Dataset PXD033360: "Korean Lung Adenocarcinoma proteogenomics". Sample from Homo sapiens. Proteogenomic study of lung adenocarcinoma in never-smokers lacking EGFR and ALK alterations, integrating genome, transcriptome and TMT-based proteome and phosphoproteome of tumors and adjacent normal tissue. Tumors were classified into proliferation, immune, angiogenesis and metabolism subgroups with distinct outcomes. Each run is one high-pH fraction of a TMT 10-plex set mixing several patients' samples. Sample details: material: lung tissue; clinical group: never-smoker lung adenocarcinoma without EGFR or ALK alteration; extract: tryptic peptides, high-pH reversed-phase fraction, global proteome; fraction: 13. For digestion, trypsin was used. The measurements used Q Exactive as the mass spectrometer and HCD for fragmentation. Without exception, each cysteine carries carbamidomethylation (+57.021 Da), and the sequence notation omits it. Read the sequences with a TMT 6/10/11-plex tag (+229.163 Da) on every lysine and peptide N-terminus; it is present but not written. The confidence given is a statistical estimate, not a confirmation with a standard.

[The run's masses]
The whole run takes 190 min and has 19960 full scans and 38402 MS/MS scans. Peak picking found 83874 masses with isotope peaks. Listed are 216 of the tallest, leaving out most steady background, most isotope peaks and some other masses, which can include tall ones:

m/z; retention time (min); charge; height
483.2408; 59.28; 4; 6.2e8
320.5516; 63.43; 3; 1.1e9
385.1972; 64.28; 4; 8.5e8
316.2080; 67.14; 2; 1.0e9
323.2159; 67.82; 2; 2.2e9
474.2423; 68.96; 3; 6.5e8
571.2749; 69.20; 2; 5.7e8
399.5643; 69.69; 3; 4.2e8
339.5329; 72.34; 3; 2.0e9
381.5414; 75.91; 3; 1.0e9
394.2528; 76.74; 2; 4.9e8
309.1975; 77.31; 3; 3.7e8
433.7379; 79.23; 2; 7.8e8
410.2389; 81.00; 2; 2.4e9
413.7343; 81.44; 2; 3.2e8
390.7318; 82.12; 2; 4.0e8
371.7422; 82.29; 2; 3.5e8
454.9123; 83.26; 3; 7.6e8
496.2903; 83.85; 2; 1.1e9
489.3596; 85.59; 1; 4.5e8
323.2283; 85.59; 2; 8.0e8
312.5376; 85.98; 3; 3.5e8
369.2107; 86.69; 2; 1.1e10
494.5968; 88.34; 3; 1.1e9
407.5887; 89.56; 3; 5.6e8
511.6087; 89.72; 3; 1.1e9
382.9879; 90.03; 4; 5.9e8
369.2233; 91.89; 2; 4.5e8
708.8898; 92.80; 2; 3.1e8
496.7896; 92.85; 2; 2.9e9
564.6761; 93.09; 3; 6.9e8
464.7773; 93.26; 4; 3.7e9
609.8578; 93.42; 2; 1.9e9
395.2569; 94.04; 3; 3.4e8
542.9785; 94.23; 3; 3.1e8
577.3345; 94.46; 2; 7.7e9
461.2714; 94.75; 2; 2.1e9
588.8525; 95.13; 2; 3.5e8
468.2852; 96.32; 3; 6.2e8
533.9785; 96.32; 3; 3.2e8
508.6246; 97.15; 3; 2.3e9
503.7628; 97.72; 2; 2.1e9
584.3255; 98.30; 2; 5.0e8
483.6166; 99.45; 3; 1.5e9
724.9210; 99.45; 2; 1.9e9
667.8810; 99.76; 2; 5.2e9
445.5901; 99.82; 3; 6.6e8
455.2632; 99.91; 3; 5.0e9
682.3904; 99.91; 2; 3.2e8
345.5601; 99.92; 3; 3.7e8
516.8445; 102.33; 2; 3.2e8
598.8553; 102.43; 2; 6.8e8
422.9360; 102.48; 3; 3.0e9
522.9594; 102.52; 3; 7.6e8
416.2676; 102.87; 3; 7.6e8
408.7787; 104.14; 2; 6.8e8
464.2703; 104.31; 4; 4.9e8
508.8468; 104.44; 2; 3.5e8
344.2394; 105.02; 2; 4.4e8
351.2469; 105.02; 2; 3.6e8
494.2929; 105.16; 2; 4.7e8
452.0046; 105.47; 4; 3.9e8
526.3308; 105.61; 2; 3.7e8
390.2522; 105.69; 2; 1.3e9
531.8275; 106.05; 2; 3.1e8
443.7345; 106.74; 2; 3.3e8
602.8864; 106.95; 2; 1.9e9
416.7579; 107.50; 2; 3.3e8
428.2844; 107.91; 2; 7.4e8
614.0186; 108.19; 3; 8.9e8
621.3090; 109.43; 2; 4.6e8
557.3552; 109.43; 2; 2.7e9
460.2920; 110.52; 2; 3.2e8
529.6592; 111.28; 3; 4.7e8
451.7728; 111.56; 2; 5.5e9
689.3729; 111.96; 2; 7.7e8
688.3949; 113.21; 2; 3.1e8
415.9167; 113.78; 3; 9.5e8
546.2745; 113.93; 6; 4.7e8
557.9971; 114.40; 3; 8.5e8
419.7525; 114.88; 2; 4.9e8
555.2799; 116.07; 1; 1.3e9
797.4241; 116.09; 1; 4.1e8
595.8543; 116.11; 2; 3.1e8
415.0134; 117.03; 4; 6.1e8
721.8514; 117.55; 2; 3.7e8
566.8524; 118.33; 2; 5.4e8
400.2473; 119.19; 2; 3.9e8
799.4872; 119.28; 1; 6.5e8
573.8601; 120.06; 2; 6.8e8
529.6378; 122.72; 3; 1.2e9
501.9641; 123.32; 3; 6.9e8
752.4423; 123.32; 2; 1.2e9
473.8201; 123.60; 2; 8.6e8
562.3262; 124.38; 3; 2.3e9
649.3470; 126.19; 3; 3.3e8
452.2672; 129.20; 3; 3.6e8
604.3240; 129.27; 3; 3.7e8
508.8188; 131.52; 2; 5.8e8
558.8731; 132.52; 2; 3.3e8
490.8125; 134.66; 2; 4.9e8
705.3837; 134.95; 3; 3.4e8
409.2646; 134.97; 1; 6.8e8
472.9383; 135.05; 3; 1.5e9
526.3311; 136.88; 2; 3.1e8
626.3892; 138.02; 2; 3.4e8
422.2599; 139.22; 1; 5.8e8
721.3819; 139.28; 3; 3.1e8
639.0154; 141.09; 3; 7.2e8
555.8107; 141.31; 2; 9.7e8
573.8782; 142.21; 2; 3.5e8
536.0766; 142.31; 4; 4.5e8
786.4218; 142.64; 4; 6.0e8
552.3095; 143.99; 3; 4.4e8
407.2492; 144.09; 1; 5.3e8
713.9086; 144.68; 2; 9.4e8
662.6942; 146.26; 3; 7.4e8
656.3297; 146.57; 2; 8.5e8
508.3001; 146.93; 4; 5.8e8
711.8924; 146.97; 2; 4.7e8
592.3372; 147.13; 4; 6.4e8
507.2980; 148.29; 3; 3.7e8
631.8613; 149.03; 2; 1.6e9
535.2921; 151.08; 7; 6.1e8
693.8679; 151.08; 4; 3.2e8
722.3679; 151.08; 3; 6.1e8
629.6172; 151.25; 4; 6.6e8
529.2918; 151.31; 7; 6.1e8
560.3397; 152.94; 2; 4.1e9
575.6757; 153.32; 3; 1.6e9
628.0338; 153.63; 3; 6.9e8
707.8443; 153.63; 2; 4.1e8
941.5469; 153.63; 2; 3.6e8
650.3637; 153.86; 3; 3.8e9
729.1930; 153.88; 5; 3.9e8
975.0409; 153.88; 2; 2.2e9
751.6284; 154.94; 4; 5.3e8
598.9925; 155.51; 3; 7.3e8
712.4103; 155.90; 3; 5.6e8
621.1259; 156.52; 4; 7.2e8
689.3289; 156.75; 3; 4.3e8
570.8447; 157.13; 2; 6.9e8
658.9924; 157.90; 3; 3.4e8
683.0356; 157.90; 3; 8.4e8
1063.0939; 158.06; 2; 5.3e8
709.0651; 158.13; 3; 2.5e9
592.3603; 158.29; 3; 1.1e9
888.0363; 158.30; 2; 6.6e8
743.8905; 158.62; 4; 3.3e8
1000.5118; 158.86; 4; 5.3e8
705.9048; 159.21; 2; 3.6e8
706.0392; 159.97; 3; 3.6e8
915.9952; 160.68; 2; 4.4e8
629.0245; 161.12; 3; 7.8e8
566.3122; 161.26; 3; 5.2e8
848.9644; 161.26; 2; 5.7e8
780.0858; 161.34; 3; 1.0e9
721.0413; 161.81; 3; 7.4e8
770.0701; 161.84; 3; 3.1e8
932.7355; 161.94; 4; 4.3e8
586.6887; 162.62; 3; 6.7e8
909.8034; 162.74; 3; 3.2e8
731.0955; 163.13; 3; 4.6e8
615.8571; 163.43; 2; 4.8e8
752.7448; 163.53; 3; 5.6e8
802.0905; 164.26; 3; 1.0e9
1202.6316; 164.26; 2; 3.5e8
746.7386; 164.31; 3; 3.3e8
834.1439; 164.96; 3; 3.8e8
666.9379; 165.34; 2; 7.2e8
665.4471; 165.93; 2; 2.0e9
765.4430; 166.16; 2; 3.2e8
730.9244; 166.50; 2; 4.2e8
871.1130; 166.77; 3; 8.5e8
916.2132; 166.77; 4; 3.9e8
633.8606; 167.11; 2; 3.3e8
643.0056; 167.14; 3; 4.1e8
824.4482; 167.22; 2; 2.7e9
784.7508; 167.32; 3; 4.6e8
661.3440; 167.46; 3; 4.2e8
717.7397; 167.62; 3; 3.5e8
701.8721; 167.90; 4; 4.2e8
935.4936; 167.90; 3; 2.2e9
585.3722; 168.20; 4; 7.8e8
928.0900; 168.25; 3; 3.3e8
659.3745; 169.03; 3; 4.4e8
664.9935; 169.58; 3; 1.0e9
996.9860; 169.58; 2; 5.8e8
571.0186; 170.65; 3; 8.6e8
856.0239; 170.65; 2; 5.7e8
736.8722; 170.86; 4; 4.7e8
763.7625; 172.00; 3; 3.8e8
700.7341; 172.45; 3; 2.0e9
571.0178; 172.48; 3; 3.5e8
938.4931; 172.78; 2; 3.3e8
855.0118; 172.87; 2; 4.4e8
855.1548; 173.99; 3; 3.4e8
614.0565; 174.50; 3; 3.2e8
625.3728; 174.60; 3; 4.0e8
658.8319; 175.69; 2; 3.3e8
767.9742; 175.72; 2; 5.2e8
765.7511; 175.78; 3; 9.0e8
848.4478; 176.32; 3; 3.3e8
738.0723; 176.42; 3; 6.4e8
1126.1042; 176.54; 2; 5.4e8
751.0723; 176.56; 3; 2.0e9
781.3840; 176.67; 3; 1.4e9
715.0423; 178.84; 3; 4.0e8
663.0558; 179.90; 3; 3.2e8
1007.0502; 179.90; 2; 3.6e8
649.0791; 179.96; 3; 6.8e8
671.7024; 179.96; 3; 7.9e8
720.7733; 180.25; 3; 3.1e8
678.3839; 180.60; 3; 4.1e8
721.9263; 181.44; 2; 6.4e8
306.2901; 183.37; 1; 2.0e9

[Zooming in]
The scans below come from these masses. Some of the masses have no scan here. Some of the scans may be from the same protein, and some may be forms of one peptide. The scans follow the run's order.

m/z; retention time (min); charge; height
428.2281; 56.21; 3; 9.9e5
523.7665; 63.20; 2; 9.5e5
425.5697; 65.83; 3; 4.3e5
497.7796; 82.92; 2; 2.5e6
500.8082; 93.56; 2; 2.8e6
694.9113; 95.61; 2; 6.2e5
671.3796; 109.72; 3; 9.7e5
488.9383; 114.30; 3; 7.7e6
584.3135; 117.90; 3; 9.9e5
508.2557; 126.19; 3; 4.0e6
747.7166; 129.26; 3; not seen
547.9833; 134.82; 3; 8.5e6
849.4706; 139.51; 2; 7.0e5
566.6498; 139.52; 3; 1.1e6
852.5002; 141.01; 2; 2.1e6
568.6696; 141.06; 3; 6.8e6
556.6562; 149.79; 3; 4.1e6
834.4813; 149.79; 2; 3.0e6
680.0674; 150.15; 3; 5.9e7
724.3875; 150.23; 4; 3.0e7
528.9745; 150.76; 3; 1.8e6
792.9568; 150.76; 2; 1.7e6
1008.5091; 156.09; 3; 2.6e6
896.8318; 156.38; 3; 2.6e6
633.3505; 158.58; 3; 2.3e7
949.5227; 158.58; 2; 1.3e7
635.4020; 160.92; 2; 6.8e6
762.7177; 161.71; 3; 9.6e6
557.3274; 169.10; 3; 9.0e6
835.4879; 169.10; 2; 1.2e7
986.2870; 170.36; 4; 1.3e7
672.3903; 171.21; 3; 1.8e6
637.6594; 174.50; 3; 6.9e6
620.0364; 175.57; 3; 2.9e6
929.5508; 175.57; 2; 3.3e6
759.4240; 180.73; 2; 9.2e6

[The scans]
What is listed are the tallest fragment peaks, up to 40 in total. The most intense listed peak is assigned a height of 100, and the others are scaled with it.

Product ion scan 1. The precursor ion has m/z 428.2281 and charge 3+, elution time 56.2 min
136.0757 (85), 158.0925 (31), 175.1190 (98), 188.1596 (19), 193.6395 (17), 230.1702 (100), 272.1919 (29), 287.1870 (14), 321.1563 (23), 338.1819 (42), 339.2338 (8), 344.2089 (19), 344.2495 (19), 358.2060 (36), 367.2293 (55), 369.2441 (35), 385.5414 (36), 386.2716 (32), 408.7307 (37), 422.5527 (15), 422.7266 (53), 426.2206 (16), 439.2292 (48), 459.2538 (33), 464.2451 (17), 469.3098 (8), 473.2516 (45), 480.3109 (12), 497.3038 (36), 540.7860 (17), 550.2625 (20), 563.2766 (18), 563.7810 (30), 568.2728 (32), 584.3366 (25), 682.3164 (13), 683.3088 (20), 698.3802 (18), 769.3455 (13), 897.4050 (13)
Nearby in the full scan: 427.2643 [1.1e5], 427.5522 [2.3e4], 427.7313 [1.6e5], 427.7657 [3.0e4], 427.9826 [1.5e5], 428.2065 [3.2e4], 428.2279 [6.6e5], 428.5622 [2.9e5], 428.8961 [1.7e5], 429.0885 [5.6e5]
Candidates:
  RQSNETYR, probability 99%
Source protein: RNA-binding protein 6 (RBM6, P78332)
Peaks accounted for: 136.0757 (immonium Y), 158.0925 (y1-NH3+), 175.1190 (y1+), 193.6395 (b1++), 230.1702 (tag ion), 321.1563 (y2-NH3+), 338.1819 (y2+), 358.2060 (b4++), 386.2716 (b1+), 422.5527 (precursor-NH3+++), 422.7266 (b5++), 439.2292 (y3+), 464.2451 (b6-H2O++), 473.2516 (b6++), 497.3038 (b2-NH3+), 550.2625 (y4-H2O+), 568.2728 (y4+), 584.3366 (b3-NH3+), 682.3164 (y5+), 698.3802 (b4-NH3+), 769.3455 (y6+), 897.4050 (y7+)

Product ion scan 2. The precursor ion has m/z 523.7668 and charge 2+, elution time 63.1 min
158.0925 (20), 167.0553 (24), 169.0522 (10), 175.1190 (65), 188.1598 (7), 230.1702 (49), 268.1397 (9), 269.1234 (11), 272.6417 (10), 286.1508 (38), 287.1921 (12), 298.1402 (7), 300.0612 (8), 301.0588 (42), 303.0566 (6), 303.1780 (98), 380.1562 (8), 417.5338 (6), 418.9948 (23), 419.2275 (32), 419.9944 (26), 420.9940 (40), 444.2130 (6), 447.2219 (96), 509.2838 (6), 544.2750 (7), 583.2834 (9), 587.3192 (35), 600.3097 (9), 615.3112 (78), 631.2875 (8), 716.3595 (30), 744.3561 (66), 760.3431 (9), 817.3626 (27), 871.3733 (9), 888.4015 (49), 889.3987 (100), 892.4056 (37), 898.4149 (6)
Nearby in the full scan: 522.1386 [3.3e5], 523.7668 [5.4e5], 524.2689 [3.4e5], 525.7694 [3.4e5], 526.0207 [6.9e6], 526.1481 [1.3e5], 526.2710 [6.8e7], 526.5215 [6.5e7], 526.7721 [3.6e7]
Candidates:
  GCPAEQR, probability 99%
Source protein: Receptor tyrosine-protein kinase erbB-2 (ERBB2, P04626)
Peaks accounted for: 158.0925 (y1-NH3+), 175.1190 (y1+), 230.1702 (tag ion), 286.1508 (y2-NH3+), 287.1921 (b1+), 298.1402 (internal PAE), 303.1780 (y2+), 419.2275 (a2+), 447.2219 (b2+), 544.2750 (b3+), 583.2834 (y5-NH3+), 587.3192 (a4+), 600.3097 (y5+), 615.3112 (b4+), 716.3595 (a5+), 744.3561 (b5+), 760.3431 (y6+)

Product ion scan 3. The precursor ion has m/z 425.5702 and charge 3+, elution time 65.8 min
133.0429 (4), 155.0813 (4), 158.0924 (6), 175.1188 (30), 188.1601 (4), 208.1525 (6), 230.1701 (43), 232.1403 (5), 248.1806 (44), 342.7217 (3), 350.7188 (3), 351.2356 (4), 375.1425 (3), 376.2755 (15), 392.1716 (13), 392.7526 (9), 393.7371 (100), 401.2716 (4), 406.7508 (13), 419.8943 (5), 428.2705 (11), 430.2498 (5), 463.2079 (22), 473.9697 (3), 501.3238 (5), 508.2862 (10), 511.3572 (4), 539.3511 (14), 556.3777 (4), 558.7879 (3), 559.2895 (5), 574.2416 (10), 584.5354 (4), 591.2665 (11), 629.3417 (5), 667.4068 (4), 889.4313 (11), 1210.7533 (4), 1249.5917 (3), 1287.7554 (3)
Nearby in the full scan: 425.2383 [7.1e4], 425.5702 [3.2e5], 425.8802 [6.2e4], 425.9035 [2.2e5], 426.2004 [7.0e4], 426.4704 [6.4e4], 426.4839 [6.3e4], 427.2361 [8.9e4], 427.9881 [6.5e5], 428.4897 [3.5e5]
Candidates:
  RGLQQACGR, probability 99%
Source protein: Ciliary rootlet coiled-coil protein 2 (CROCC2, H7BZ55)
Peaks accounted for: 133.0429 (immonium C(cam)), 158.0924 (y1-NH3+), 175.1188 (y1+), 230.1701 (tag ion), 232.1403 (y2+), 342.7217 (b4++), 375.1425 (y3-NH3+), 392.1716 (y3+), 406.7508 (b5++), 419.8943 (precursor-NH3+++), 463.2079 (y4+), 539.3511 (b3-NH3+), 556.3777 (b3+), 574.2416 (y5-NH3+), 591.2665 (y5+), 667.4068 (b4-NH3+), 889.4313 (y8+)

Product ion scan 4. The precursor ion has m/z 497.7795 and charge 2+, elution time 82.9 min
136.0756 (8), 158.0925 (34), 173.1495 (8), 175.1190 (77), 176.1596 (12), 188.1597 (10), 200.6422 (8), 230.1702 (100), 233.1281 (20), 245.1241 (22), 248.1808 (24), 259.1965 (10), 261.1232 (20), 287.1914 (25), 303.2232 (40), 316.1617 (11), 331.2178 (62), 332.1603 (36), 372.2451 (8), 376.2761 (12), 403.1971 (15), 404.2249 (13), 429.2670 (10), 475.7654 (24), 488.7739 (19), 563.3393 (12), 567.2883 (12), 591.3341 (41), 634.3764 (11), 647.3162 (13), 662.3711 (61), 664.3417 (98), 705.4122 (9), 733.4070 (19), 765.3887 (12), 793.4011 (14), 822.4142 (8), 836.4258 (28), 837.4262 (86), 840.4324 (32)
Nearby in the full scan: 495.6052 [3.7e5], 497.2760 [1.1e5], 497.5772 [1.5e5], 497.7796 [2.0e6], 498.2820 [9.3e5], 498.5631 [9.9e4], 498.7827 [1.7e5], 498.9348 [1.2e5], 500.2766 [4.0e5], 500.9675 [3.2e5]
Candidates:
  TPYAASR, probability 99%
Source protein: Macrophage-stimulating protein receptor (MST1R, Q04912)
Peaks accounted for: 136.0756 (immonium Y), 158.0925 (y1-NH3+), 175.1190 (y1+), 230.1702 (tag ion), 233.1281 (internal PY-CO), 245.1241 (y2-NH3+), 261.1232 (internal PY), 303.2232 (a1+), 316.1617 (y3-NH3+), 331.2178 (b1+), 332.1603 (internal PYA), 403.1971 (internal PYAA), 404.2249 (y4+), 488.7739 (precursor-H2O++), 563.3393 (a3+), 567.2883 (y5+), 591.3341 (b3+), 634.3764 (a4+), 647.3162 (y6-NH3+), 662.3711 (b4+), 664.3417 (y6+), 705.4122 (a5+), 733.4070 (b5+)

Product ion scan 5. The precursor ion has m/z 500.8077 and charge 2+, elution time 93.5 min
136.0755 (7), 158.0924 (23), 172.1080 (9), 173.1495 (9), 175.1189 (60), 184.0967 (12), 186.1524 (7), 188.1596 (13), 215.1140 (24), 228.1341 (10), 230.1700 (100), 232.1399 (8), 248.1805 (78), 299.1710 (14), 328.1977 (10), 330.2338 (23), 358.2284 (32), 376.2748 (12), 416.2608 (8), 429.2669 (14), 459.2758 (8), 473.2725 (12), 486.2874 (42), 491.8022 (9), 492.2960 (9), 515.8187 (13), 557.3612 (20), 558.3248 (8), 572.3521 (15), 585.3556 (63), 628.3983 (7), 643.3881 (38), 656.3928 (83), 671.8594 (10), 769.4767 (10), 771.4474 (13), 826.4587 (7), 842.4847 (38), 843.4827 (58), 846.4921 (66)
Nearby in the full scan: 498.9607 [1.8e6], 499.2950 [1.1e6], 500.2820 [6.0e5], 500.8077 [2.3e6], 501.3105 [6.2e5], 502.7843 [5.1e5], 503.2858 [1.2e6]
Candidates:
  QAGVAIGR, probability 99%
Source protein: PHD finger-like domain-containing protein 5A (PHF5A, Q7RTV0)
Peaks accounted for: 158.0924 (y1-NH3+), 175.1189 (y1+), 215.1140 (y2-NH3+), 228.1341 (internal AGV), 230.1700 (tag ion), 232.1399 (y2+), 299.1710 (internal AGVA), 328.1977 (y3-NH3+), 330.2338 (a1+), 358.2284 (b1+), 416.2608 (y4+), 429.2669 (b2+), 486.2874 (b3+), 491.8022 (precursor-H2O++), 492.2960 (precursor-NH3++), 557.3612 (a4+), 572.3521 (y6+), 585.3556 (b4+), 628.3983 (a5+), 643.3881 (y7+), 656.3928 (b5+), 769.4767 (b6+)

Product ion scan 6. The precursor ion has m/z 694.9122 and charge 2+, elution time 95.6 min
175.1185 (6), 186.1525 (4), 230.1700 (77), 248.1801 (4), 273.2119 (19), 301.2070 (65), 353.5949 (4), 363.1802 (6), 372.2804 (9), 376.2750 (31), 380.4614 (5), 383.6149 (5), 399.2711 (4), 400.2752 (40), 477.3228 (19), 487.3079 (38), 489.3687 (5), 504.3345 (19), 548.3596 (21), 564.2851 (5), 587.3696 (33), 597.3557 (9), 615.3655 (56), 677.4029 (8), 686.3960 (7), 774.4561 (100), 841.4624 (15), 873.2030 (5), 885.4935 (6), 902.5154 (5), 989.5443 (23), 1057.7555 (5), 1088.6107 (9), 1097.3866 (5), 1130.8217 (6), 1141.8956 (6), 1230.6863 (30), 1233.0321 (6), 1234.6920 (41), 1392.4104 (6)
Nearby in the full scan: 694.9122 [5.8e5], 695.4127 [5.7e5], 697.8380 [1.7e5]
Candidates:
  AVSQPEATK, probability 99%
Source protein: Lactotransferrin (LTF, P02788)
Peaks accounted for: 230.1700 (tag ion), 273.2119 (a1+), 301.2070 (b1+), 372.2804 (a2+), 376.2750 (y1+), 400.2752 (b2+), 477.3228 (y2+), 487.3079 (b3+), 548.3596 (y3+), 587.3696 (a4+), 597.3557 (b4-H2O+), 615.3655 (b4+), 677.4029 (y4+), 686.3960 (precursor-NH3++), 774.4561 (y5+), 841.4624 (b6+), 885.4935 (y6-NH3+), 902.5154 (y6+), 989.5443 (y7+), 1088.6107 (y8+)

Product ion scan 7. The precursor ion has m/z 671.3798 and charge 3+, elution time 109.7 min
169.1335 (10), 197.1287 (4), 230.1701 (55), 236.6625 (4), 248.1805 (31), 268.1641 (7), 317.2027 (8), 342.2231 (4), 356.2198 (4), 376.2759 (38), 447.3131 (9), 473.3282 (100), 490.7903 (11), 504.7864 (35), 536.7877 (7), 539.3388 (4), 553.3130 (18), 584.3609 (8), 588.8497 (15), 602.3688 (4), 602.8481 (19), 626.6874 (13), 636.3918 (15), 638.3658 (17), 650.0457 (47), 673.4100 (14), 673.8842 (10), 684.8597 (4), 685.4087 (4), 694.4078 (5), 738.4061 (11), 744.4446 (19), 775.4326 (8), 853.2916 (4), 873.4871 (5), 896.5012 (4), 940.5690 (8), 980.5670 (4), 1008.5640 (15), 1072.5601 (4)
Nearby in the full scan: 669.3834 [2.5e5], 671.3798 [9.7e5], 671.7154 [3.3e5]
Candidates:
  M(+15.99)LREPAEPVAAEPK, probability 99%
Source protein: PDZ and LIM domain protein 4 (PDLIM4, P50479)
Peaks accounted for: 230.1701 (tag ion), 268.1641 (internal PVA), 376.2759 (y1+), 473.3282 (y2+), 536.7877 (b7++), 584.3609 (y3-H2O+), 602.3688 (y3+), 650.0457 (precursor-CH4SO+++), 673.4100 (y4+), 744.4446 (y5+), 775.4326 (b4+), 940.5690 (y7+), 1008.5640 (b7-CH4SO+), 1072.5601 (b7+)

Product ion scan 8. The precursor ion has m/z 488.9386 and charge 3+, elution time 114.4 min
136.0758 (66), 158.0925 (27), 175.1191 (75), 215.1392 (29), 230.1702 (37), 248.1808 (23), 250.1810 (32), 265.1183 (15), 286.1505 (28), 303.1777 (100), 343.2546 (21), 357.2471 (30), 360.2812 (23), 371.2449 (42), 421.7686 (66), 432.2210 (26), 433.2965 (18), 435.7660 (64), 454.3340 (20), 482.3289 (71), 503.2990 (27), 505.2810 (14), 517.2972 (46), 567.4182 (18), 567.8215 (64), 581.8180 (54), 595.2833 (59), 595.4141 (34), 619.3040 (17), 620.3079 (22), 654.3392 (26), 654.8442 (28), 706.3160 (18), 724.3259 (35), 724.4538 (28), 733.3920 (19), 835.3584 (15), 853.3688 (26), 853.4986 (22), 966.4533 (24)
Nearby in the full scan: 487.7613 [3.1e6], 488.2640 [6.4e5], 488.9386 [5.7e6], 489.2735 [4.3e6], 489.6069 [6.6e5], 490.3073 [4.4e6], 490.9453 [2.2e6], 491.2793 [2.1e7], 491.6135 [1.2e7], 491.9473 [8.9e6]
Candidates:
  LRLEEYEQR, probability 99%
Source protein: Microtubule-actin cross-linking factor 1, isoforms 1/2/3/4/5 (MACF1, Q9UPN3)
Peaks accounted for: 136.0758 (immonium Y), 158.0925 (y1-NH3+), 175.1191 (y1+), 230.1702 (tag ion), 250.1810 (b2++), 286.1505 (y2-NH3+), 303.1777 (y2+), 343.2546 (b1+), 371.2449 (b4++), 432.2210 (y3+), 435.7660 (b5++), 482.3289 (b2-NH3+), 517.2972 (b6++), 581.8180 (b7++), 595.2833 (y4+), 595.4141 (b3-NH3+), 706.3160 (y5-H2O+), 724.3259 (y5+), 724.4538 (b4-NH3+), 835.3584 (y6-H2O+), 853.3688 (y6+), 853.4986 (b5-NH3+), 966.4533 (y7+)

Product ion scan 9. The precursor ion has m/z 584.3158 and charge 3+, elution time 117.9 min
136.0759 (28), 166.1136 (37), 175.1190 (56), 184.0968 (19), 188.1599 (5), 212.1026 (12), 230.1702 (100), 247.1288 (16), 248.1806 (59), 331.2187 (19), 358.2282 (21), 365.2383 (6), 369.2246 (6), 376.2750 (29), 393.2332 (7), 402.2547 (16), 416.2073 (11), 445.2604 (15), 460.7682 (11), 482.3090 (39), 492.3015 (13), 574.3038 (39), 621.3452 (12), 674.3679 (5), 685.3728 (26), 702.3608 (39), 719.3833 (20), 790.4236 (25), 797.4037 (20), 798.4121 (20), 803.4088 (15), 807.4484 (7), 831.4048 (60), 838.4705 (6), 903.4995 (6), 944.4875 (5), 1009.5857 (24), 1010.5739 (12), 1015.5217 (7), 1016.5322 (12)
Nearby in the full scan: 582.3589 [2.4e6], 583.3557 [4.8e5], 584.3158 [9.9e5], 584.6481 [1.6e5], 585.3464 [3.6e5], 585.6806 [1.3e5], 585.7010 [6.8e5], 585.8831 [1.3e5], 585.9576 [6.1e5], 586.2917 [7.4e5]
Candidates:
  QSEQELAYLERR, probability 99%
Source protein: RNA-binding protein 6 (RBM6, P78332)
Peaks accounted for: 136.0759 (immonium Y), 166.1136 (y2++), 175.1190 (y1+), 230.1702 (tag ion), 331.2187 (y2+), 358.2282 (b1+), 445.2604 (b2+), 460.7682 (y7++), 574.3038 (b3+), 674.3679 (a4+), 702.3608 (b4+), 719.3833 (y5-NH3+), 790.4236 (y6-NH3+), 803.4088 (a5+), 807.4484 (y6+), 831.4048 (b5+), 903.4995 (y7-NH3+), 944.4875 (b6+), 1015.5217 (b7+)

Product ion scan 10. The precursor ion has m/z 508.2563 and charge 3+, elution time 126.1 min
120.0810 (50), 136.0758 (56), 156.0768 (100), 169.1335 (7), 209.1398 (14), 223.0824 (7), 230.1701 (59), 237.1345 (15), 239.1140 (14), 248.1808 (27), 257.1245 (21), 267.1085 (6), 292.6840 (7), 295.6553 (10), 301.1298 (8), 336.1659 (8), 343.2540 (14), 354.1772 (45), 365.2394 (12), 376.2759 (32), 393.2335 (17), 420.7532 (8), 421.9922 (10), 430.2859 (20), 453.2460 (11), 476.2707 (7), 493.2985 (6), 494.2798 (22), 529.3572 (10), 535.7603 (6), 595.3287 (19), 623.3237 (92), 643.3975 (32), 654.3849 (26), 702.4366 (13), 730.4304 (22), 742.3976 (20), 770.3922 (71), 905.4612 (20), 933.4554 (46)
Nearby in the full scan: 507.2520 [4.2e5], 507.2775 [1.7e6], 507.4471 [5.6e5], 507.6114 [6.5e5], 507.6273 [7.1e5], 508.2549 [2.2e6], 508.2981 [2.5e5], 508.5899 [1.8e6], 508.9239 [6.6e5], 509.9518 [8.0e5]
Candidates:
  YTEFYHVPTH, probability 99%
Source protein: PDZ and LIM domain protein 5 (PDLIM5, Q96HC4)
Peaks accounted for: 120.0810 (immonium F), 136.0758 (immonium Y), 156.0768 (y1+), 209.1398 (internal HV-CO), 230.1701 (tag ion), 237.1345 (internal HV), 239.1140 (y2-H2O+), 257.1245 (y2+), 295.6553 (y5++), 301.1298 (internal YH), 336.1659 (y3-H2O+), 354.1772 (y3+), 365.2394 (a1+), 393.2335 (b1+), 453.2460 (y4+), 476.2707 (b2-H2O+), 494.2798 (b2+), 535.7603 (b6++), 595.3287 (a3+), 623.3237 (b3+), 742.3976 (a4+), 770.3922 (b4+), 905.4612 (a5+), 933.4554 (b5+)

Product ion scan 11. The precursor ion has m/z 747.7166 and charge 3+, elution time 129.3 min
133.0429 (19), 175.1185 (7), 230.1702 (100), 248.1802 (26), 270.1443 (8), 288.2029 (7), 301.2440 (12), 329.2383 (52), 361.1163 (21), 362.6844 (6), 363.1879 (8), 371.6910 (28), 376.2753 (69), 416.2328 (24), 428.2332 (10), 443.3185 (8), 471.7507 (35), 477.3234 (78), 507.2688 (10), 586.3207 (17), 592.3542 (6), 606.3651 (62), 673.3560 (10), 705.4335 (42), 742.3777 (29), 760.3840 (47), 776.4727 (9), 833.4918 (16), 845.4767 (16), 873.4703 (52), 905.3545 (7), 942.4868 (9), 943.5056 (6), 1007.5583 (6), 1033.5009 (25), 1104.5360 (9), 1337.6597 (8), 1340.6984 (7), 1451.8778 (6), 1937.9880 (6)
Candidates:
  VPCSSLCAESSGAVETK with an M+1 precursor, probability 99%
Source protein: Peroxisomal ATPase PEX6 (PEX6, Q13608)
Peaks accounted for: 133.0429 (immonium C(cam)), 230.1702 (tag ion), 301.2440 (a1+), 329.2383 (b1+), 361.1163 (internal CAE), 376.2753 (y1+), 477.3234 (y2+), 586.3207 (b3+), 606.3651 (y3+), 673.3560 (b4+), 705.4335 (y4+), 742.3777 (b5-H2O+), 760.3840 (b5+), 776.4727 (y5+), 833.4918 (y6+), 845.4767 (a6+), 873.4703 (b6+), 1007.5583 (y8+), 1033.5009 (b7+), 1104.5360 (b8+)

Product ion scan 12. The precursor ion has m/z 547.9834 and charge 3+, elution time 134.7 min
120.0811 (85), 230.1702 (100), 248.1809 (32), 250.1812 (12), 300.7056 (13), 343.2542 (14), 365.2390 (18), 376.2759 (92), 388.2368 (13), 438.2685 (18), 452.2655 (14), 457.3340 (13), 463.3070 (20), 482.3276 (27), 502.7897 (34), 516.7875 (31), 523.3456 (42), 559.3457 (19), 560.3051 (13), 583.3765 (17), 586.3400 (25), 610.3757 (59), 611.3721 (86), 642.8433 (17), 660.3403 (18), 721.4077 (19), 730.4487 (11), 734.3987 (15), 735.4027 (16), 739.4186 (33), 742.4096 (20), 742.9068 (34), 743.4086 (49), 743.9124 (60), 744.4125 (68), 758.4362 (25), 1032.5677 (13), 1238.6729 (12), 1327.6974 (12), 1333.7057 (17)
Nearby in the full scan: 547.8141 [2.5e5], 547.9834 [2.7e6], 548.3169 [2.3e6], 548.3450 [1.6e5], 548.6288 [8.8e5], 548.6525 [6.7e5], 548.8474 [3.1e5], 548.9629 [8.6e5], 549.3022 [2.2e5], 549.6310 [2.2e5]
Candidates:
  LREFQESFK, probability 99%
Source protein: Microtubule-actin cross-linking factor 1, isoforms 1/2/3/4/5 (MACF1, Q9UPN3)
Peaks accounted for: 120.0811 (immonium F), 230.1702 (tag ion), 250.1812 (b2++), 343.2542 (b1+), 376.2759 (y1+), 388.2368 (b4++), 452.2655 (b5++), 482.3276 (b2-NH3+), 516.7875 (b6++), 523.3456 (y2+), 560.3051 (b7++), 610.3757 (y3+), 611.3721 (b3-NH3+), 721.4077 (y4-H2O+), 739.4186 (y4+), 758.4362 (b4-NH3+), 1032.5677 (b6+)

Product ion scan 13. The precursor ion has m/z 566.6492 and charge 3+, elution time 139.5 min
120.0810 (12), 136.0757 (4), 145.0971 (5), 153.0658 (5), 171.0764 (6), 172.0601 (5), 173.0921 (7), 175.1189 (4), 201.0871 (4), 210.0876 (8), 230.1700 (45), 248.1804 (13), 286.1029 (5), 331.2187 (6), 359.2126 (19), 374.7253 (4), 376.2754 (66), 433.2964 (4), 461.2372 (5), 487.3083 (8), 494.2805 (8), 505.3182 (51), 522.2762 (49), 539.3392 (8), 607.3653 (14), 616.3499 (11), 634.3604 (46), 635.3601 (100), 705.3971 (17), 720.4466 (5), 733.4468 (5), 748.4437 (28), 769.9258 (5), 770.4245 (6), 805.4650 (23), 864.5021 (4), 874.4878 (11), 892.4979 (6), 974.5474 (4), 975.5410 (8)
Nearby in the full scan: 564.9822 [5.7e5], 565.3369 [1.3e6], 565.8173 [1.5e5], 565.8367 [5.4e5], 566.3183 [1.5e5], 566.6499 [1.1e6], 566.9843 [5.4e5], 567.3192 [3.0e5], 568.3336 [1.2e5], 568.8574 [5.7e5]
Candidates:
  EYLLGSTAEEK, probability 99%
Source protein: Eukaryotic translation elongation factor 1 epsilon-1 (EEF1E1, O43324)
Peaks accounted for: 136.0757 (immonium Y), 145.0971 (internal TA-CO), 173.0921 (internal TA), 201.0871 (internal AE), 230.1700 (tag ion), 331.2187 (a1+), 359.2126 (b1+), 376.2754 (y1+), 487.3083 (y2-H2O+), 494.2805 (a2+), 505.3182 (y2+), 522.2762 (b2+), 607.3653 (a3+), 616.3499 (y3-H2O+), 634.3604 (y3+), 635.3601 (b3+), 705.3971 (y4+), 720.4466 (a4+), 748.4437 (b4+), 805.4650 (b5+), 864.5021 (a6+), 874.4878 (b6-H2O+), 892.4979 (b6+), 975.5410 (b7-H2O+)

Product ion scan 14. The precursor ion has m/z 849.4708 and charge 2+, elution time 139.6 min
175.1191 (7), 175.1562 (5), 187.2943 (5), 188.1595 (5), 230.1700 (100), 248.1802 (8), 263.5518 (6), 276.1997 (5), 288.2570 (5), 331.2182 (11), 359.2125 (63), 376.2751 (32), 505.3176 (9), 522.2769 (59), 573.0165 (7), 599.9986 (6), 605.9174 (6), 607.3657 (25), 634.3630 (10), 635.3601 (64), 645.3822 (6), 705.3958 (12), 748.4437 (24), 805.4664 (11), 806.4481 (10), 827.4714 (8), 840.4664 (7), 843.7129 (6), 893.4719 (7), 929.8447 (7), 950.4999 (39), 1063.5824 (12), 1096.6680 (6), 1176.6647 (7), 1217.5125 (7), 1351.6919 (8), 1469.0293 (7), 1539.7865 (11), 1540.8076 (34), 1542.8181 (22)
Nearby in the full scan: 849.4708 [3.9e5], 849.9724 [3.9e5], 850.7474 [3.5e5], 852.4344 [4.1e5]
The same neutral mass as scan 13, at another charge and at about the same time. The peaks in common include that scan's b2+, b3+, b4+, b5+, y1+, y2+, y3+ and y4+.
Candidates:
  EYLLGSTAEEK, probability 99%
Source protein: Eukaryotic translation elongation factor 1 epsilon-1 (EEF1E1, O43324)
Peaks accounted for: 230.1700 (tag ion), 331.2182 (a1+), 359.2125 (b1+), 376.2751 (y1+), 505.3176 (y2+), 522.2769 (b2+), 607.3657 (a3+), 634.3630 (y3+), 635.3601 (b3+), 705.3958 (y4+), 748.4437 (b4+), 805.4664 (b5+), 806.4481 (y5+), 840.4664 (precursor-H2O++), 893.4719 (y6+), 950.4999 (y7+), 1063.5824 (y8+), 1176.6647 (y9+)

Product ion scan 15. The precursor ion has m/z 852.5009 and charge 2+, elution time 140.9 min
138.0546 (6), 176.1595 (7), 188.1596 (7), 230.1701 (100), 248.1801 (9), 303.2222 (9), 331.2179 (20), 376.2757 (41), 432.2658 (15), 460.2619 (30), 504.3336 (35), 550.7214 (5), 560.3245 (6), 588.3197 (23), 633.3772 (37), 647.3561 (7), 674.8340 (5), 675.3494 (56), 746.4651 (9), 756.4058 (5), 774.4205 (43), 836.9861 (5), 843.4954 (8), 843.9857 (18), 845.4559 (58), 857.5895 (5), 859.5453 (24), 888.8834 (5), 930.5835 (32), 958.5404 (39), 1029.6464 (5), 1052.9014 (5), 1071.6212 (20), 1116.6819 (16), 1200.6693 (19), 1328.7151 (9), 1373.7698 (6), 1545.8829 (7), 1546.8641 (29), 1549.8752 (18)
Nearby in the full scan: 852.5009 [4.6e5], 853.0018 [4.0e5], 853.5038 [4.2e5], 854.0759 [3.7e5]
Candidates:
  TEQSVALLEQK, probability 99%
Source protein: Microtubule-actin cross-linking factor 1, isoforms 1/2/3/4/5 (MACF1, Q9UPN3)
Peaks accounted for: 230.1701 (tag ion), 303.2222 (a1+), 331.2179 (b1+), 376.2757 (y1+), 432.2658 (a2+), 460.2619 (b2+), 504.3336 (y2+), 560.3245 (a3+), 588.3197 (b3+), 633.3772 (y3+), 647.3561 (a4+), 675.3494 (b4+), 746.4651 (y4+), 756.4058 (b5-H2O+), 774.4205 (b5+), 843.4954 (precursor-H2O++), 843.9857 (precursor-NH3++), 845.4559 (b6+), 859.5453 (y5+), 930.5835 (y6+), 958.5404 (b7+), 1029.6464 (y7+), 1071.6212 (b8+), 1116.6819 (y8+), 1200.6693 (b9+), 1328.7151 (b10+)

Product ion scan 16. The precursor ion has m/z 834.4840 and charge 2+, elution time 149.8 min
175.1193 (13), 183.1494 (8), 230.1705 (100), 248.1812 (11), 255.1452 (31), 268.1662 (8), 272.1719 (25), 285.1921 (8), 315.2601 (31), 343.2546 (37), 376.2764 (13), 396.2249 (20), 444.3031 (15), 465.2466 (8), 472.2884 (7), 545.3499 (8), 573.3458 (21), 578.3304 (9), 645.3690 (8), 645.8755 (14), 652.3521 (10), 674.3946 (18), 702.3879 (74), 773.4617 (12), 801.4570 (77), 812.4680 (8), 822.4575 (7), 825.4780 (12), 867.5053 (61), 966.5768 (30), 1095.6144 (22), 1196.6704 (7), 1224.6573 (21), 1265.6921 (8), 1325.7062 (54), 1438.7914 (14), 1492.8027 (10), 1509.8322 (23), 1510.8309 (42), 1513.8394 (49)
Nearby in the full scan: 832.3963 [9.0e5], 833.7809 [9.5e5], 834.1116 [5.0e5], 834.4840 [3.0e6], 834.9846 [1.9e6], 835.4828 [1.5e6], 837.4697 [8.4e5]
Candidates:
  LTEEVPLGQSIPR, probability 99%
Source protein: E3 ubiquitin-protein ligase RNF31 (RNF31, Q96EP0)
Peaks accounted for: 175.1193 (y1+), 230.1705 (tag ion), 255.1452 (y2-NH3+), 268.1662 (internal PLG), 272.1719 (y2+), 315.2601 (a1+), 343.2546 (b1+), 396.2249 (internal PLGQ), 444.3031 (b2+), 472.2884 (y4+), 545.3499 (a3+), 573.3458 (b3+), 674.3946 (a4+), 702.3879 (b4+), 773.4617 (a5+), 801.4570 (b5+), 825.4780 (precursor-H2O++), 867.5053 (y8+), 966.5768 (y9+), 1095.6144 (y10+), 1196.6704 (b9+), 1224.6573 (y11+), 1265.6921 (b10-H2O+), 1325.7062 (y12+)

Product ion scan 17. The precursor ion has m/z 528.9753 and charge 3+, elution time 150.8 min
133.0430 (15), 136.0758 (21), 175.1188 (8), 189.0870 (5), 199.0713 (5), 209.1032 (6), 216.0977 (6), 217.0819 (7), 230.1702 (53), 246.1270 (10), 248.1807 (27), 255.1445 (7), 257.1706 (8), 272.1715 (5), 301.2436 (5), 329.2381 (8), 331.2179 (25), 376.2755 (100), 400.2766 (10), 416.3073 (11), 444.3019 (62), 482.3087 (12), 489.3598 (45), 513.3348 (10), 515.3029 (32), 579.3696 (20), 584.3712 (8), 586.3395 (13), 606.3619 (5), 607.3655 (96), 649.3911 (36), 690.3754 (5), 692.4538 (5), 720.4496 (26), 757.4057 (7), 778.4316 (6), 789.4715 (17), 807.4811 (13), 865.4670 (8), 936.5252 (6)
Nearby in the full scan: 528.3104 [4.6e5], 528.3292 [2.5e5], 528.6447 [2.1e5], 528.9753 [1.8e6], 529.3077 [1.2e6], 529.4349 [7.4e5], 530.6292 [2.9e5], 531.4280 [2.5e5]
Candidates:
  TLYISECLK, probability 99%
Source protein: Actin-related protein 2/3 complex subunit 3 (ARPC3, O15145)
Peaks accounted for: 133.0430 (immonium C(cam)), 136.0758 (immonium Y), 189.0870 (internal SE-CO), 199.0713 (internal SE-H2O), 217.0819 (internal SE), 230.1702 (tag ion), 331.2179 (b1+), 376.2755 (y1+), 416.3073 (a2+), 444.3019 (b2+), 489.3598 (y2+), 579.3696 (a3+), 607.3655 (b3+), 649.3911 (y3+), 692.4538 (a4+), 720.4496 (b4+), 778.4316 (y4+), 789.4715 (b5-H2O+), 807.4811 (b5+), 865.4670 (y5+), 936.5252 (b6+)

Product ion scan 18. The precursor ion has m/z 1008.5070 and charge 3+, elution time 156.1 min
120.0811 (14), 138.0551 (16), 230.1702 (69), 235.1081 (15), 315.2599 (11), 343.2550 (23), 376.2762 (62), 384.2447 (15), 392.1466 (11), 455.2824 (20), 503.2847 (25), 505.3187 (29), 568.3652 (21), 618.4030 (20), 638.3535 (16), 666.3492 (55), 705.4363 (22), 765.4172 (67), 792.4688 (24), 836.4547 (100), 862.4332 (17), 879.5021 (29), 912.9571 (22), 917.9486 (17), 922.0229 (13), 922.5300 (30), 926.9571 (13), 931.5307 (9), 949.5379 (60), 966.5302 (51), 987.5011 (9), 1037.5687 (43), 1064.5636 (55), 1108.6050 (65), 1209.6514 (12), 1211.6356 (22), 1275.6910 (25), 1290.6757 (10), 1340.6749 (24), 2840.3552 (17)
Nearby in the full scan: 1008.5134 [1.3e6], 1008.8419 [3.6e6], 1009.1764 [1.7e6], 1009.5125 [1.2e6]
Candidates: unknown

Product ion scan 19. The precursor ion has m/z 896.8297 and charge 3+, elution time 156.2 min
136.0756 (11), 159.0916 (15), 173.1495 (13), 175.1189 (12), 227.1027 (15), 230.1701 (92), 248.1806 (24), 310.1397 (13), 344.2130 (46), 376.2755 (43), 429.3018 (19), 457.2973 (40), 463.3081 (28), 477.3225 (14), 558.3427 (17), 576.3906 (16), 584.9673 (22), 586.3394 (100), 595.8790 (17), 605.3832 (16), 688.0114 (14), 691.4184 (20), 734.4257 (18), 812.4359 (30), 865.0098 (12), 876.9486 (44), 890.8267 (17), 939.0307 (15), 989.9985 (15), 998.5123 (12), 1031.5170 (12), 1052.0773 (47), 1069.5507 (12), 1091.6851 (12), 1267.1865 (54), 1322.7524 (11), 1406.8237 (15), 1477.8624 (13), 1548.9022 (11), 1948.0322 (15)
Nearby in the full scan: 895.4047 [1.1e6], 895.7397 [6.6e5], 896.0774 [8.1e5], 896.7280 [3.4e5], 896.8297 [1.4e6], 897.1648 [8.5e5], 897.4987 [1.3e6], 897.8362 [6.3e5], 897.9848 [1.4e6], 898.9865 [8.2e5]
Candidates:
  NLEPEWAAAASEVKEQTK, probability 99%
Source protein: Protein disulfide-isomerase A6 (PDIA6, Q15084)
Peaks accounted for: 159.0916 (immonium W), 227.1027 (internal EP), 230.1701 (tag ion), 344.2130 (b1+), 376.2755 (y1+), 429.3018 (a2+), 457.2973 (b2+), 477.3225 (y2+), 558.3427 (a3+), 586.3394 (b3+), 595.8790 (y6++), 605.3832 (y3+), 734.4257 (y4+), 812.4359 (b5+), 890.8267 (precursor-H2O+++), 939.0307 (y13++), 998.5123 (b6+), 1052.0773 (y15++), 1069.5507 (b7+), 1091.6851 (y5+), 1406.8237 (y8+), 1477.8624 (y9+), 1548.9022 (y10+)

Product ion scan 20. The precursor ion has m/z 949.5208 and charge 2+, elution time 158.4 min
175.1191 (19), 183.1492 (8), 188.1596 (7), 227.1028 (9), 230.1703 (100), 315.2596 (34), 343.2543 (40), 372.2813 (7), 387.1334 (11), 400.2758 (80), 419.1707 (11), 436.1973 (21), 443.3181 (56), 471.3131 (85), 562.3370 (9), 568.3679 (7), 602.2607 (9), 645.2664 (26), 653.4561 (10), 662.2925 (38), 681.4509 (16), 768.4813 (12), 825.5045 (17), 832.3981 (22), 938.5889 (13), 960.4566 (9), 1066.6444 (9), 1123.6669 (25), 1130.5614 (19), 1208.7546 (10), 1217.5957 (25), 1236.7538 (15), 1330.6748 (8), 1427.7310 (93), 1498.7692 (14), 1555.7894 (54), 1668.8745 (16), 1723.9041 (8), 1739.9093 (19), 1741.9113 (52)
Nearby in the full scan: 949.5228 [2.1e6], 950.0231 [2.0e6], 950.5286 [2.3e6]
Candidates:
  LGAPLSGLQGLPECTR, probability 99%
Source protein: PDZ and LIM domain protein 4 (PDLIM4, P50479)
Peaks accounted for: 175.1191 (y1+), 227.1028 (internal PE), 230.1703 (tag ion), 315.2596 (a1+), 343.2543 (b1+), 372.2813 (a2+), 387.1334 (internal PEC), 400.2758 (b2+), 419.1707 (y3-NH3+), 436.1973 (y3+), 443.3181 (a3+), 471.3131 (b3+), 568.3679 (b4+), 645.2664 (y5-NH3+), 653.4561 (a5+), 662.2925 (y5+), 681.4509 (b5+), 768.4813 (b6+), 825.5045 (b7+), 832.3981 (y7+), 938.5889 (b8+), 960.4566 (y8+), 1066.6444 (b9+), 1123.6669 (b10+), 1130.5614 (y10+), 1208.7546 (a11+), 1217.5957 (y11+), 1236.7538 (b11+), 1330.6748 (y12+), 1427.7310 (y13+), 1498.7692 (y14+), 1555.7894 (y15+)

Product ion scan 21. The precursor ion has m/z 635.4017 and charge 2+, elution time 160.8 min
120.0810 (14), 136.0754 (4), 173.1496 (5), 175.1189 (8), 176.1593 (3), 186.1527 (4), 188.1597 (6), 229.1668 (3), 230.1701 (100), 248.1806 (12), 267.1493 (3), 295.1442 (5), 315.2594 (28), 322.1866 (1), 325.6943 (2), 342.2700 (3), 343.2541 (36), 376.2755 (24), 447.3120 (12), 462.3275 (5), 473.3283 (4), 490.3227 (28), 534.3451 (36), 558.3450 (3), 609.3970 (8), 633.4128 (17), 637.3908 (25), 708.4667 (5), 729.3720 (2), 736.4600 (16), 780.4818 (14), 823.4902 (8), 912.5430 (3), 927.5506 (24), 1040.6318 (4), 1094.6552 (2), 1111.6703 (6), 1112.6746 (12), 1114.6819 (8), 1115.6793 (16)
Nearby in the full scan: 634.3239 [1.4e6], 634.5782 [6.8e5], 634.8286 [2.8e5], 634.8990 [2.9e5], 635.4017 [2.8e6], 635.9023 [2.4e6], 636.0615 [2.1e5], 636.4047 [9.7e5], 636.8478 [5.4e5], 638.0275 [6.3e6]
Candidates:
  IFFVSAK, probability 99%
Source protein: Mitofusin-2 (MFN2, O95140) (or a close relative)
Peaks accounted for: 120.0810 (immonium F), 230.1701 (tag ion), 267.1493 (internal FF-CO), 295.1442 (internal FF), 315.2594 (a1+), 343.2541 (b1+), 376.2755 (y1+), 447.3120 (y2+), 462.3275 (a2+), 490.3227 (b2+), 534.3451 (y3+), 609.3970 (a3+), 633.4128 (y4+), 637.3908 (b3+), 708.4667 (a4+), 736.4600 (b4+), 780.4818 (y5+), 823.4902 (b5+), 927.5506 (y6+)

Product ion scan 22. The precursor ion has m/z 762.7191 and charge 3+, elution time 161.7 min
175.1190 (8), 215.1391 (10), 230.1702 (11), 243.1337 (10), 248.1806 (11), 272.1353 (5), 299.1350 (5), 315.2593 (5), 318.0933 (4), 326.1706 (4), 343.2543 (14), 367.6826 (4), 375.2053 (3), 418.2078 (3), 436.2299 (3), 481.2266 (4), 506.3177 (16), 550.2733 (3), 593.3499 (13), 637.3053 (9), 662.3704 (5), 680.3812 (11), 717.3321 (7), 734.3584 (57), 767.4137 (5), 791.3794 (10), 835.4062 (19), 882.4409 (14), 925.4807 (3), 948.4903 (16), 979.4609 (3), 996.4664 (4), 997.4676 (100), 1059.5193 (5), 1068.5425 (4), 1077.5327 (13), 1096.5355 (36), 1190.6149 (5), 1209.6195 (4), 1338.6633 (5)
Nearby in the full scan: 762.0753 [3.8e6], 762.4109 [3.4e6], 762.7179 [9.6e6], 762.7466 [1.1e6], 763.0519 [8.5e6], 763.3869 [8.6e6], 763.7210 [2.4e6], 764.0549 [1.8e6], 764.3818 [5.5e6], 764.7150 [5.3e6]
Candidates:
  LYSSSDDVIELTPSNFNR, probability 99%
Source protein: Protein disulfide-isomerase A6 (PDIA6, Q15084)
Peaks accounted for: 175.1190 (y1+), 215.1391 (internal LT), 230.1702 (tag ion), 243.1337 (internal IE), 272.1353 (y2-NH3+), 299.1350 (internal PSN), 315.2593 (a1+), 318.0933 (internal SDD), 343.2543 (b1+), 367.6826 (y6++), 418.2078 (y7++), 436.2299 (y3+), 506.3177 (b2+), 550.2733 (y4+), 593.3499 (b3+), 637.3053 (y5+), 662.3704 (b4-H2O+), 680.3812 (b4+), 717.3321 (y6-NH3+), 734.3584 (y6+), 767.4137 (b5+), 835.4062 (y7+), 882.4409 (b6+), 948.4903 (y8+), 979.4609 (b7-H2O+), 997.4676 (b7+), 1059.5193 (y9-H2O+), 1068.5425 (a8+), 1077.5327 (y9+), 1096.5355 (b8+), 1190.6149 (y10+), 1209.6195 (b9+), 1338.6633 (b10+)

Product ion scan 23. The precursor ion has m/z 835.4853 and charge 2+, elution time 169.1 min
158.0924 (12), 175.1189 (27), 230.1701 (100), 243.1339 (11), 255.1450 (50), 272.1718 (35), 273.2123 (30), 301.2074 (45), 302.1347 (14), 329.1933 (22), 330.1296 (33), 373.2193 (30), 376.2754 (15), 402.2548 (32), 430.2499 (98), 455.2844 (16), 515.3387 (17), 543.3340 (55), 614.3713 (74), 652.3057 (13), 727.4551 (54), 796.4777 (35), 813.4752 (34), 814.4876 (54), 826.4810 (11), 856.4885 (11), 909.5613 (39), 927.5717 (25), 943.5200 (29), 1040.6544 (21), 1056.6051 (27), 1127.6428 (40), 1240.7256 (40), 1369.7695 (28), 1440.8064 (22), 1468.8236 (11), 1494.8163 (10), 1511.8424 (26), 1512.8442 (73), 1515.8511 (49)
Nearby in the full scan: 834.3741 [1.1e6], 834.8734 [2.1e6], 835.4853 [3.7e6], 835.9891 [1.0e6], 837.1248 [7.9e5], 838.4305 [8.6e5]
Candidates:
  AELALSLLQETPR, probability 99%
Source protein: E3 ubiquitin-protein ligase RNF31 (RNF31, Q96EP0)
Peaks accounted for: 158.0924 (y1-NH3+), 175.1189 (y1+), 230.1701 (tag ion), 243.1339 (internal EL), 255.1450 (y2-NH3+), 272.1718 (y2+), 273.2123 (a1+), 301.2074 (b1+), 373.2193 (y3+), 402.2548 (a2+), 430.2499 (b2+), 515.3387 (a3+), 543.3340 (b3+), 614.3713 (b4+), 727.4551 (b5+), 796.4777 (b6-H2O+), 814.4876 (b6+), 826.4810 (precursor-H2O++), 856.4885 (y7+), 909.5613 (b7-H2O+), 927.5717 (b7+), 943.5200 (y8+), 1040.6544 (b8+), 1056.6051 (y9+), 1127.6428 (y10+), 1240.7256 (y11+), 1369.7695 (y12+)

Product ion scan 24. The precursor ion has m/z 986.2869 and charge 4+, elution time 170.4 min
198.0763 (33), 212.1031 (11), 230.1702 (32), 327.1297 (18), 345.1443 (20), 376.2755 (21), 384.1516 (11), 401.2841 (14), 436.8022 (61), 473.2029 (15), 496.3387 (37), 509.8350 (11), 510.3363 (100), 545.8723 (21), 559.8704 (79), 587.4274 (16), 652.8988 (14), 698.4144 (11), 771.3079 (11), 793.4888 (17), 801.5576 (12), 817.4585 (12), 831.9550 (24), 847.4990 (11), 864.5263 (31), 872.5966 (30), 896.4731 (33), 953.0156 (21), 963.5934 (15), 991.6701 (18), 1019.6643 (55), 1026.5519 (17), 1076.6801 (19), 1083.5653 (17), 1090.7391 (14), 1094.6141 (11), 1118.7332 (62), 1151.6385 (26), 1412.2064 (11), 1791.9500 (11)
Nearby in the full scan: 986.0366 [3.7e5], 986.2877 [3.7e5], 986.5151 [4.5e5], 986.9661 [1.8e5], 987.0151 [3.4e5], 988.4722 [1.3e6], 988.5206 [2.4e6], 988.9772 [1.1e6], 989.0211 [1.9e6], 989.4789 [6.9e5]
Candidates:
  KITAFVPNDGCLNFIEENDEVLVAGFGRK with an M+2 precursor, probability 85%
  KITAFVPN(+0.98)DGCLNFIEENDEVLVAGFGRK with an M+1 precursor, probability 10%
A deamidated peptide is hard to tell from a heavier isotope of the unmodified one.
Source protein: Small ribosomal subunit protein uS12 (RPS23, P62266)
Fragments explained for the leading candidate: 212.1031 (internal PN), 230.1702 (tag ion), 327.1297 (internal PND), 376.2755 (y1+), 384.1516 (internal PNDG), 401.2841 (b3++), 436.8022 (b4++), 510.3363 (b5++), 559.8704 (b6++), 587.4274 (b1+), 652.8988 (y10++), 793.4888 (y5+), 801.5576 (b3+), 831.9550 (y13++), 847.4990 (y6-NH3+), 864.5263 (y6+), 872.5966 (b4+), 896.4731 (y14++), 953.0156 (y15++), 963.5934 (y7+), 991.6701 (a5+), 1019.6643 (b5+), 1026.5519 (y16++), 1076.6801 (y8+), 1083.5653 (y17++), 1090.7391 (a6+), 1118.7332 (b6+), 1791.9500 (y14+)

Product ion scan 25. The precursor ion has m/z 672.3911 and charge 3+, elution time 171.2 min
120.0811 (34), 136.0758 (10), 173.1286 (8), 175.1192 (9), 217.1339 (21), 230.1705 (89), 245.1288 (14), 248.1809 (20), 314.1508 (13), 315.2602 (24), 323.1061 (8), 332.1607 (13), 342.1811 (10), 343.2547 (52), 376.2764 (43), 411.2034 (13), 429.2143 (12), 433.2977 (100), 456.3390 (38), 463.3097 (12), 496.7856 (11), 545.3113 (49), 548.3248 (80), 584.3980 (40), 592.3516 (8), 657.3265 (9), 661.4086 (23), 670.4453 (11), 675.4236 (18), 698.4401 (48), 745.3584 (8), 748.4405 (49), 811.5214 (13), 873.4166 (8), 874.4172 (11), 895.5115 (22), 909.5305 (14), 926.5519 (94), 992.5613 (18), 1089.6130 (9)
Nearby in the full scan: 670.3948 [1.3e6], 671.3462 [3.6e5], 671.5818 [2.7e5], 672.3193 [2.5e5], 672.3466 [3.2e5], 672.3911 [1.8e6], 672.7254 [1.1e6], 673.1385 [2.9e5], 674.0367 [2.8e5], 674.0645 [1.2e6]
Candidates:
  ILQNLDPPFSIDGK, probability 99%
Source protein: RNA-binding protein 6 (RBM6, P78332)
Peaks accounted for: 120.0811 (immonium F), 217.1339 (internal PF-CO), 230.1705 (tag ion), 245.1288 (internal PF), 314.1508 (internal PFS-H2O), 315.2602 (a1+), 332.1607 (internal PFS), 342.1811 (internal PPF), 343.2547 (b1+), 376.2764 (y1+), 429.2143 (internal PPFS), 433.2977 (y2+), 456.3390 (b2+), 496.7856 (y7++), 545.3113 (y8++), 548.3248 (y3+), 584.3980 (b3+), 657.3265 (internal PPFSID), 661.4086 (y4+), 670.4453 (a4+), 698.4401 (b4+), 748.4405 (y5+), 811.5214 (b5+), 895.5115 (y6+), 909.5305 (b6-NH3+), 926.5519 (b6+), 992.5613 (y7+), 1089.6130 (y8+)

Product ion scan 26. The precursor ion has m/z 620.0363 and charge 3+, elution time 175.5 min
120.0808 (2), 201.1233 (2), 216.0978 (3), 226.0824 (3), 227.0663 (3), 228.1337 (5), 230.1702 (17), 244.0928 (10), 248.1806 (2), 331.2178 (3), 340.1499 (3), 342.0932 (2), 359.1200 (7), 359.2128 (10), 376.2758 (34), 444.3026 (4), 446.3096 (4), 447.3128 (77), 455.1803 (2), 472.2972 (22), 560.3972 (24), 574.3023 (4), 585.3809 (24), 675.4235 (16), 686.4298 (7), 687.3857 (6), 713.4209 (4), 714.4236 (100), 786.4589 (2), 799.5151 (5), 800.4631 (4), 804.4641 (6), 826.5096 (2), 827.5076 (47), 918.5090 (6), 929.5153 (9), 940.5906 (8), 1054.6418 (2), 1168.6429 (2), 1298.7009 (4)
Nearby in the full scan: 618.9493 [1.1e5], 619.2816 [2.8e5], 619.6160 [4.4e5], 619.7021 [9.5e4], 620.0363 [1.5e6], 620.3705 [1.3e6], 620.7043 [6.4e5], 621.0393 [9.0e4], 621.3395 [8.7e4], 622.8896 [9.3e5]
Candidates:
  ELLEIINEDIAK, probability 99%
Source protein: Protein disulfide-isomerase A6 (PDIA6, Q15084)
Peaks accounted for: 216.0978 (internal NE-CO), 226.0824 (internal NE-H2O), 228.1337 (internal IN), 230.1702 (tag ion), 244.0928 (internal NE), 331.2178 (a1+), 359.1200 (internal NED), 359.2128 (b1+), 376.2758 (y1+), 444.3026 (a2+), 447.3128 (y2+), 472.2972 (b2+), 560.3972 (y3+), 585.3809 (b3+), 675.4235 (y4+), 686.4298 (a4+), 714.4236 (b4+), 786.4589 (y5-H2O+), 799.5151 (a5+), 804.4641 (y5+), 827.5076 (b5+), 918.5090 (y6+), 940.5906 (b6+), 1054.6418 (b7+), 1298.7009 (b9+)

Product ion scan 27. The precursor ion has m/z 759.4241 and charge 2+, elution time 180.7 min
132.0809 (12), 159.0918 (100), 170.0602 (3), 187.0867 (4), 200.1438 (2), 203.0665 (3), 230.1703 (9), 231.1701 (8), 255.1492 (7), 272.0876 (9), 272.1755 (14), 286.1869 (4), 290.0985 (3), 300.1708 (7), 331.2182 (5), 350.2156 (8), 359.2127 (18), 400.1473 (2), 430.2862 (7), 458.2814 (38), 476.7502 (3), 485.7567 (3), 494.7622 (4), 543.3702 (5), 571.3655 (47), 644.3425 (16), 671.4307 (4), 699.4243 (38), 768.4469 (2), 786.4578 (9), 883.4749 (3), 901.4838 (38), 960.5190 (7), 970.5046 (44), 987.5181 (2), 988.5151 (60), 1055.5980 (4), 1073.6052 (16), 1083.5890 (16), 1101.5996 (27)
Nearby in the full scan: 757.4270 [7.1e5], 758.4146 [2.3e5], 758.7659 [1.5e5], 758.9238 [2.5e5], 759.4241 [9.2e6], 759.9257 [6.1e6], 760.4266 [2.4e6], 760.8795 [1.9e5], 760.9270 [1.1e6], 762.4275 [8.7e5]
Candidates:
  EVIQSDSLWLV, probability 99%
Source protein: Protein disulfide-isomerase A6 (PDIA6, Q15084)
Peaks accounted for: 159.0918 (immonium W), 203.0665 (internal SD), 230.1703 (tag ion), 231.1701 (y2+), 272.0876 (internal SDS-H2O), 272.1755 (internal LW-CO), 290.0985 (internal SDS), 300.1708 (internal LW), 331.2182 (a1+), 359.2127 (b1+), 430.2862 (a2+), 458.2814 (b2+), 543.3702 (a3+), 571.3655 (b3+), 671.4307 (a4+), 699.4243 (b4+), 768.4469 (b5-H2O+), 786.4578 (b5+), 883.4749 (b6-H2O+), 901.4838 (b6+), 960.5190 (a7+), 970.5046 (b7-H2O+), 988.5151 (b7+), 1073.6052 (a8+), 1083.5890 (b8-H2O+), 1101.5996 (b8+)

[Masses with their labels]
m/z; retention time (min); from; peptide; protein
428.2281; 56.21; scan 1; RQSNETYR; RBM6
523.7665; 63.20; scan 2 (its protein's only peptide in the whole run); GCPAEQR; ERBB2 (rests on one peptide)
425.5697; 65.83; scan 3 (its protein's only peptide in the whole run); RGLQQACGR; CROCC2 (rests on one peptide)
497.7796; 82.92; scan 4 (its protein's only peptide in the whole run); TPYAASR; MST1R (rests on one peptide)
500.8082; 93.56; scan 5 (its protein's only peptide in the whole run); QAGVAIGR; PHF5A (rests on one peptide)
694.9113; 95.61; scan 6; AVSQPEATK; LTF
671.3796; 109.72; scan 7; M(+15.99)LREPAEPVAAEPK; PDLIM4
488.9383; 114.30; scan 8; LRLEEYEQR; MACF1
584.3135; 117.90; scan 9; QSEQELAYLERR; RBM6
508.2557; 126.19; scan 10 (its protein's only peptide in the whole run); YTEFYHVPTH; PDLIM5 (rests on one peptide)
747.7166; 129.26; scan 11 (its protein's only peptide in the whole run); VPCSSLCAESSGAVETK with an M+1 precursor; PEX6 (rests on one peptide)
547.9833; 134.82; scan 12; LREFQESFK; MACF1
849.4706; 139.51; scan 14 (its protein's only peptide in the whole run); EYLLGSTAEEK; EEF1E1 (rests on one peptide)
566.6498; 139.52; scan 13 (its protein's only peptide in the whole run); EYLLGSTAEEK; EEF1E1 (rests on one peptide)
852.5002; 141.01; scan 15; TEQSVALLEQK; MACF1
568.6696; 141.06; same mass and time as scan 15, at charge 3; TEQSVALLEQK; MACF1
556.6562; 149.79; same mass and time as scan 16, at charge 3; LTEEVPLGQSIPR; RNF31
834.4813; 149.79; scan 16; LTEEVPLGQSIPR; RNF31
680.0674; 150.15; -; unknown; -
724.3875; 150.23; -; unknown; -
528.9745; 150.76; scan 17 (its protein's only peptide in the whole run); TLYISECLK; ARPC3 (rests on one peptide)
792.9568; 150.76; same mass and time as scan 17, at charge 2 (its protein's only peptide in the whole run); TLYISECLK; ARPC3 (rests on one peptide)
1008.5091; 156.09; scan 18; unknown; -
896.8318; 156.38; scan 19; NLEPEWAAAASEVKEQTK; PDIA6
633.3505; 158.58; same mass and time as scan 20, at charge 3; LGAPLSGLQGLPECTR; PDLIM4
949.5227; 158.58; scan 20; LGAPLSGLQGLPECTR; PDLIM4
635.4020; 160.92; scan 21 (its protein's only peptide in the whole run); IFFVSAK; MFN2 (or a close relative) (rests on one peptide)
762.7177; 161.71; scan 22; LYSSSDDVIELTPSNFNR; PDIA6
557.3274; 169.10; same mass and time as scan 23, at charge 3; AELALSLLQETPR; RNF31
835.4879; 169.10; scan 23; AELALSLLQETPR; RNF31
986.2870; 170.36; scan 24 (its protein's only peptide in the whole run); KITAFVPNDGCLNFIEENDEVLVAGFGRK with an M+2 precursor; RPS23 (rests on one peptide)
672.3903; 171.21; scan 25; ILQNLDPPFSIDGK; RBM6
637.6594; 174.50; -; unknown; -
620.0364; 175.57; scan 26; ELLEIINEDIAK; PDIA6
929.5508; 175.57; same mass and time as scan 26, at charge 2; ELLEIINEDIAK; PDIA6
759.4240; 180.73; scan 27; EVIQSDSLWLV; PDIA6

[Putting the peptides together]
- Scans 1, 9 and 25: 3 peptides of RNA-binding protein 6 (RBM6, P78332). These scans cover residues 718-731, 992-1003 and 1101-1108 of its 1123 residues.
- Scans 7 and 20: 2 peptides of PDZ and LIM domain protein 4 (PDLIM4, P50479). These scans cover residues 193-206 and 242-257 of its 330 residues.
- Scans 8, 12 and 15: 3 peptides of Microtubule-actin cross-linking factor 1, isoforms 1/2/3/4/5 (MACF1, Q9UPN3). These scans cover residues 1058-1066, 5017-5025 and 6412-6422 of its 7388 residues.
- Scans 16 and 23: 2 peptides of E3 ubiquitin-protein ligase RNF31 (RNF31, Q96EP0). These scans cover residues 659-671 and 1057-1069 of its 1072 residues.
- Scans 19, 22, 26 and 27: 4 peptides of Protein disulfide-isomerase A6 (PDIA6, Q15084). These scans cover residues 20-48, 195-212 and 277-288 of its 440 residues.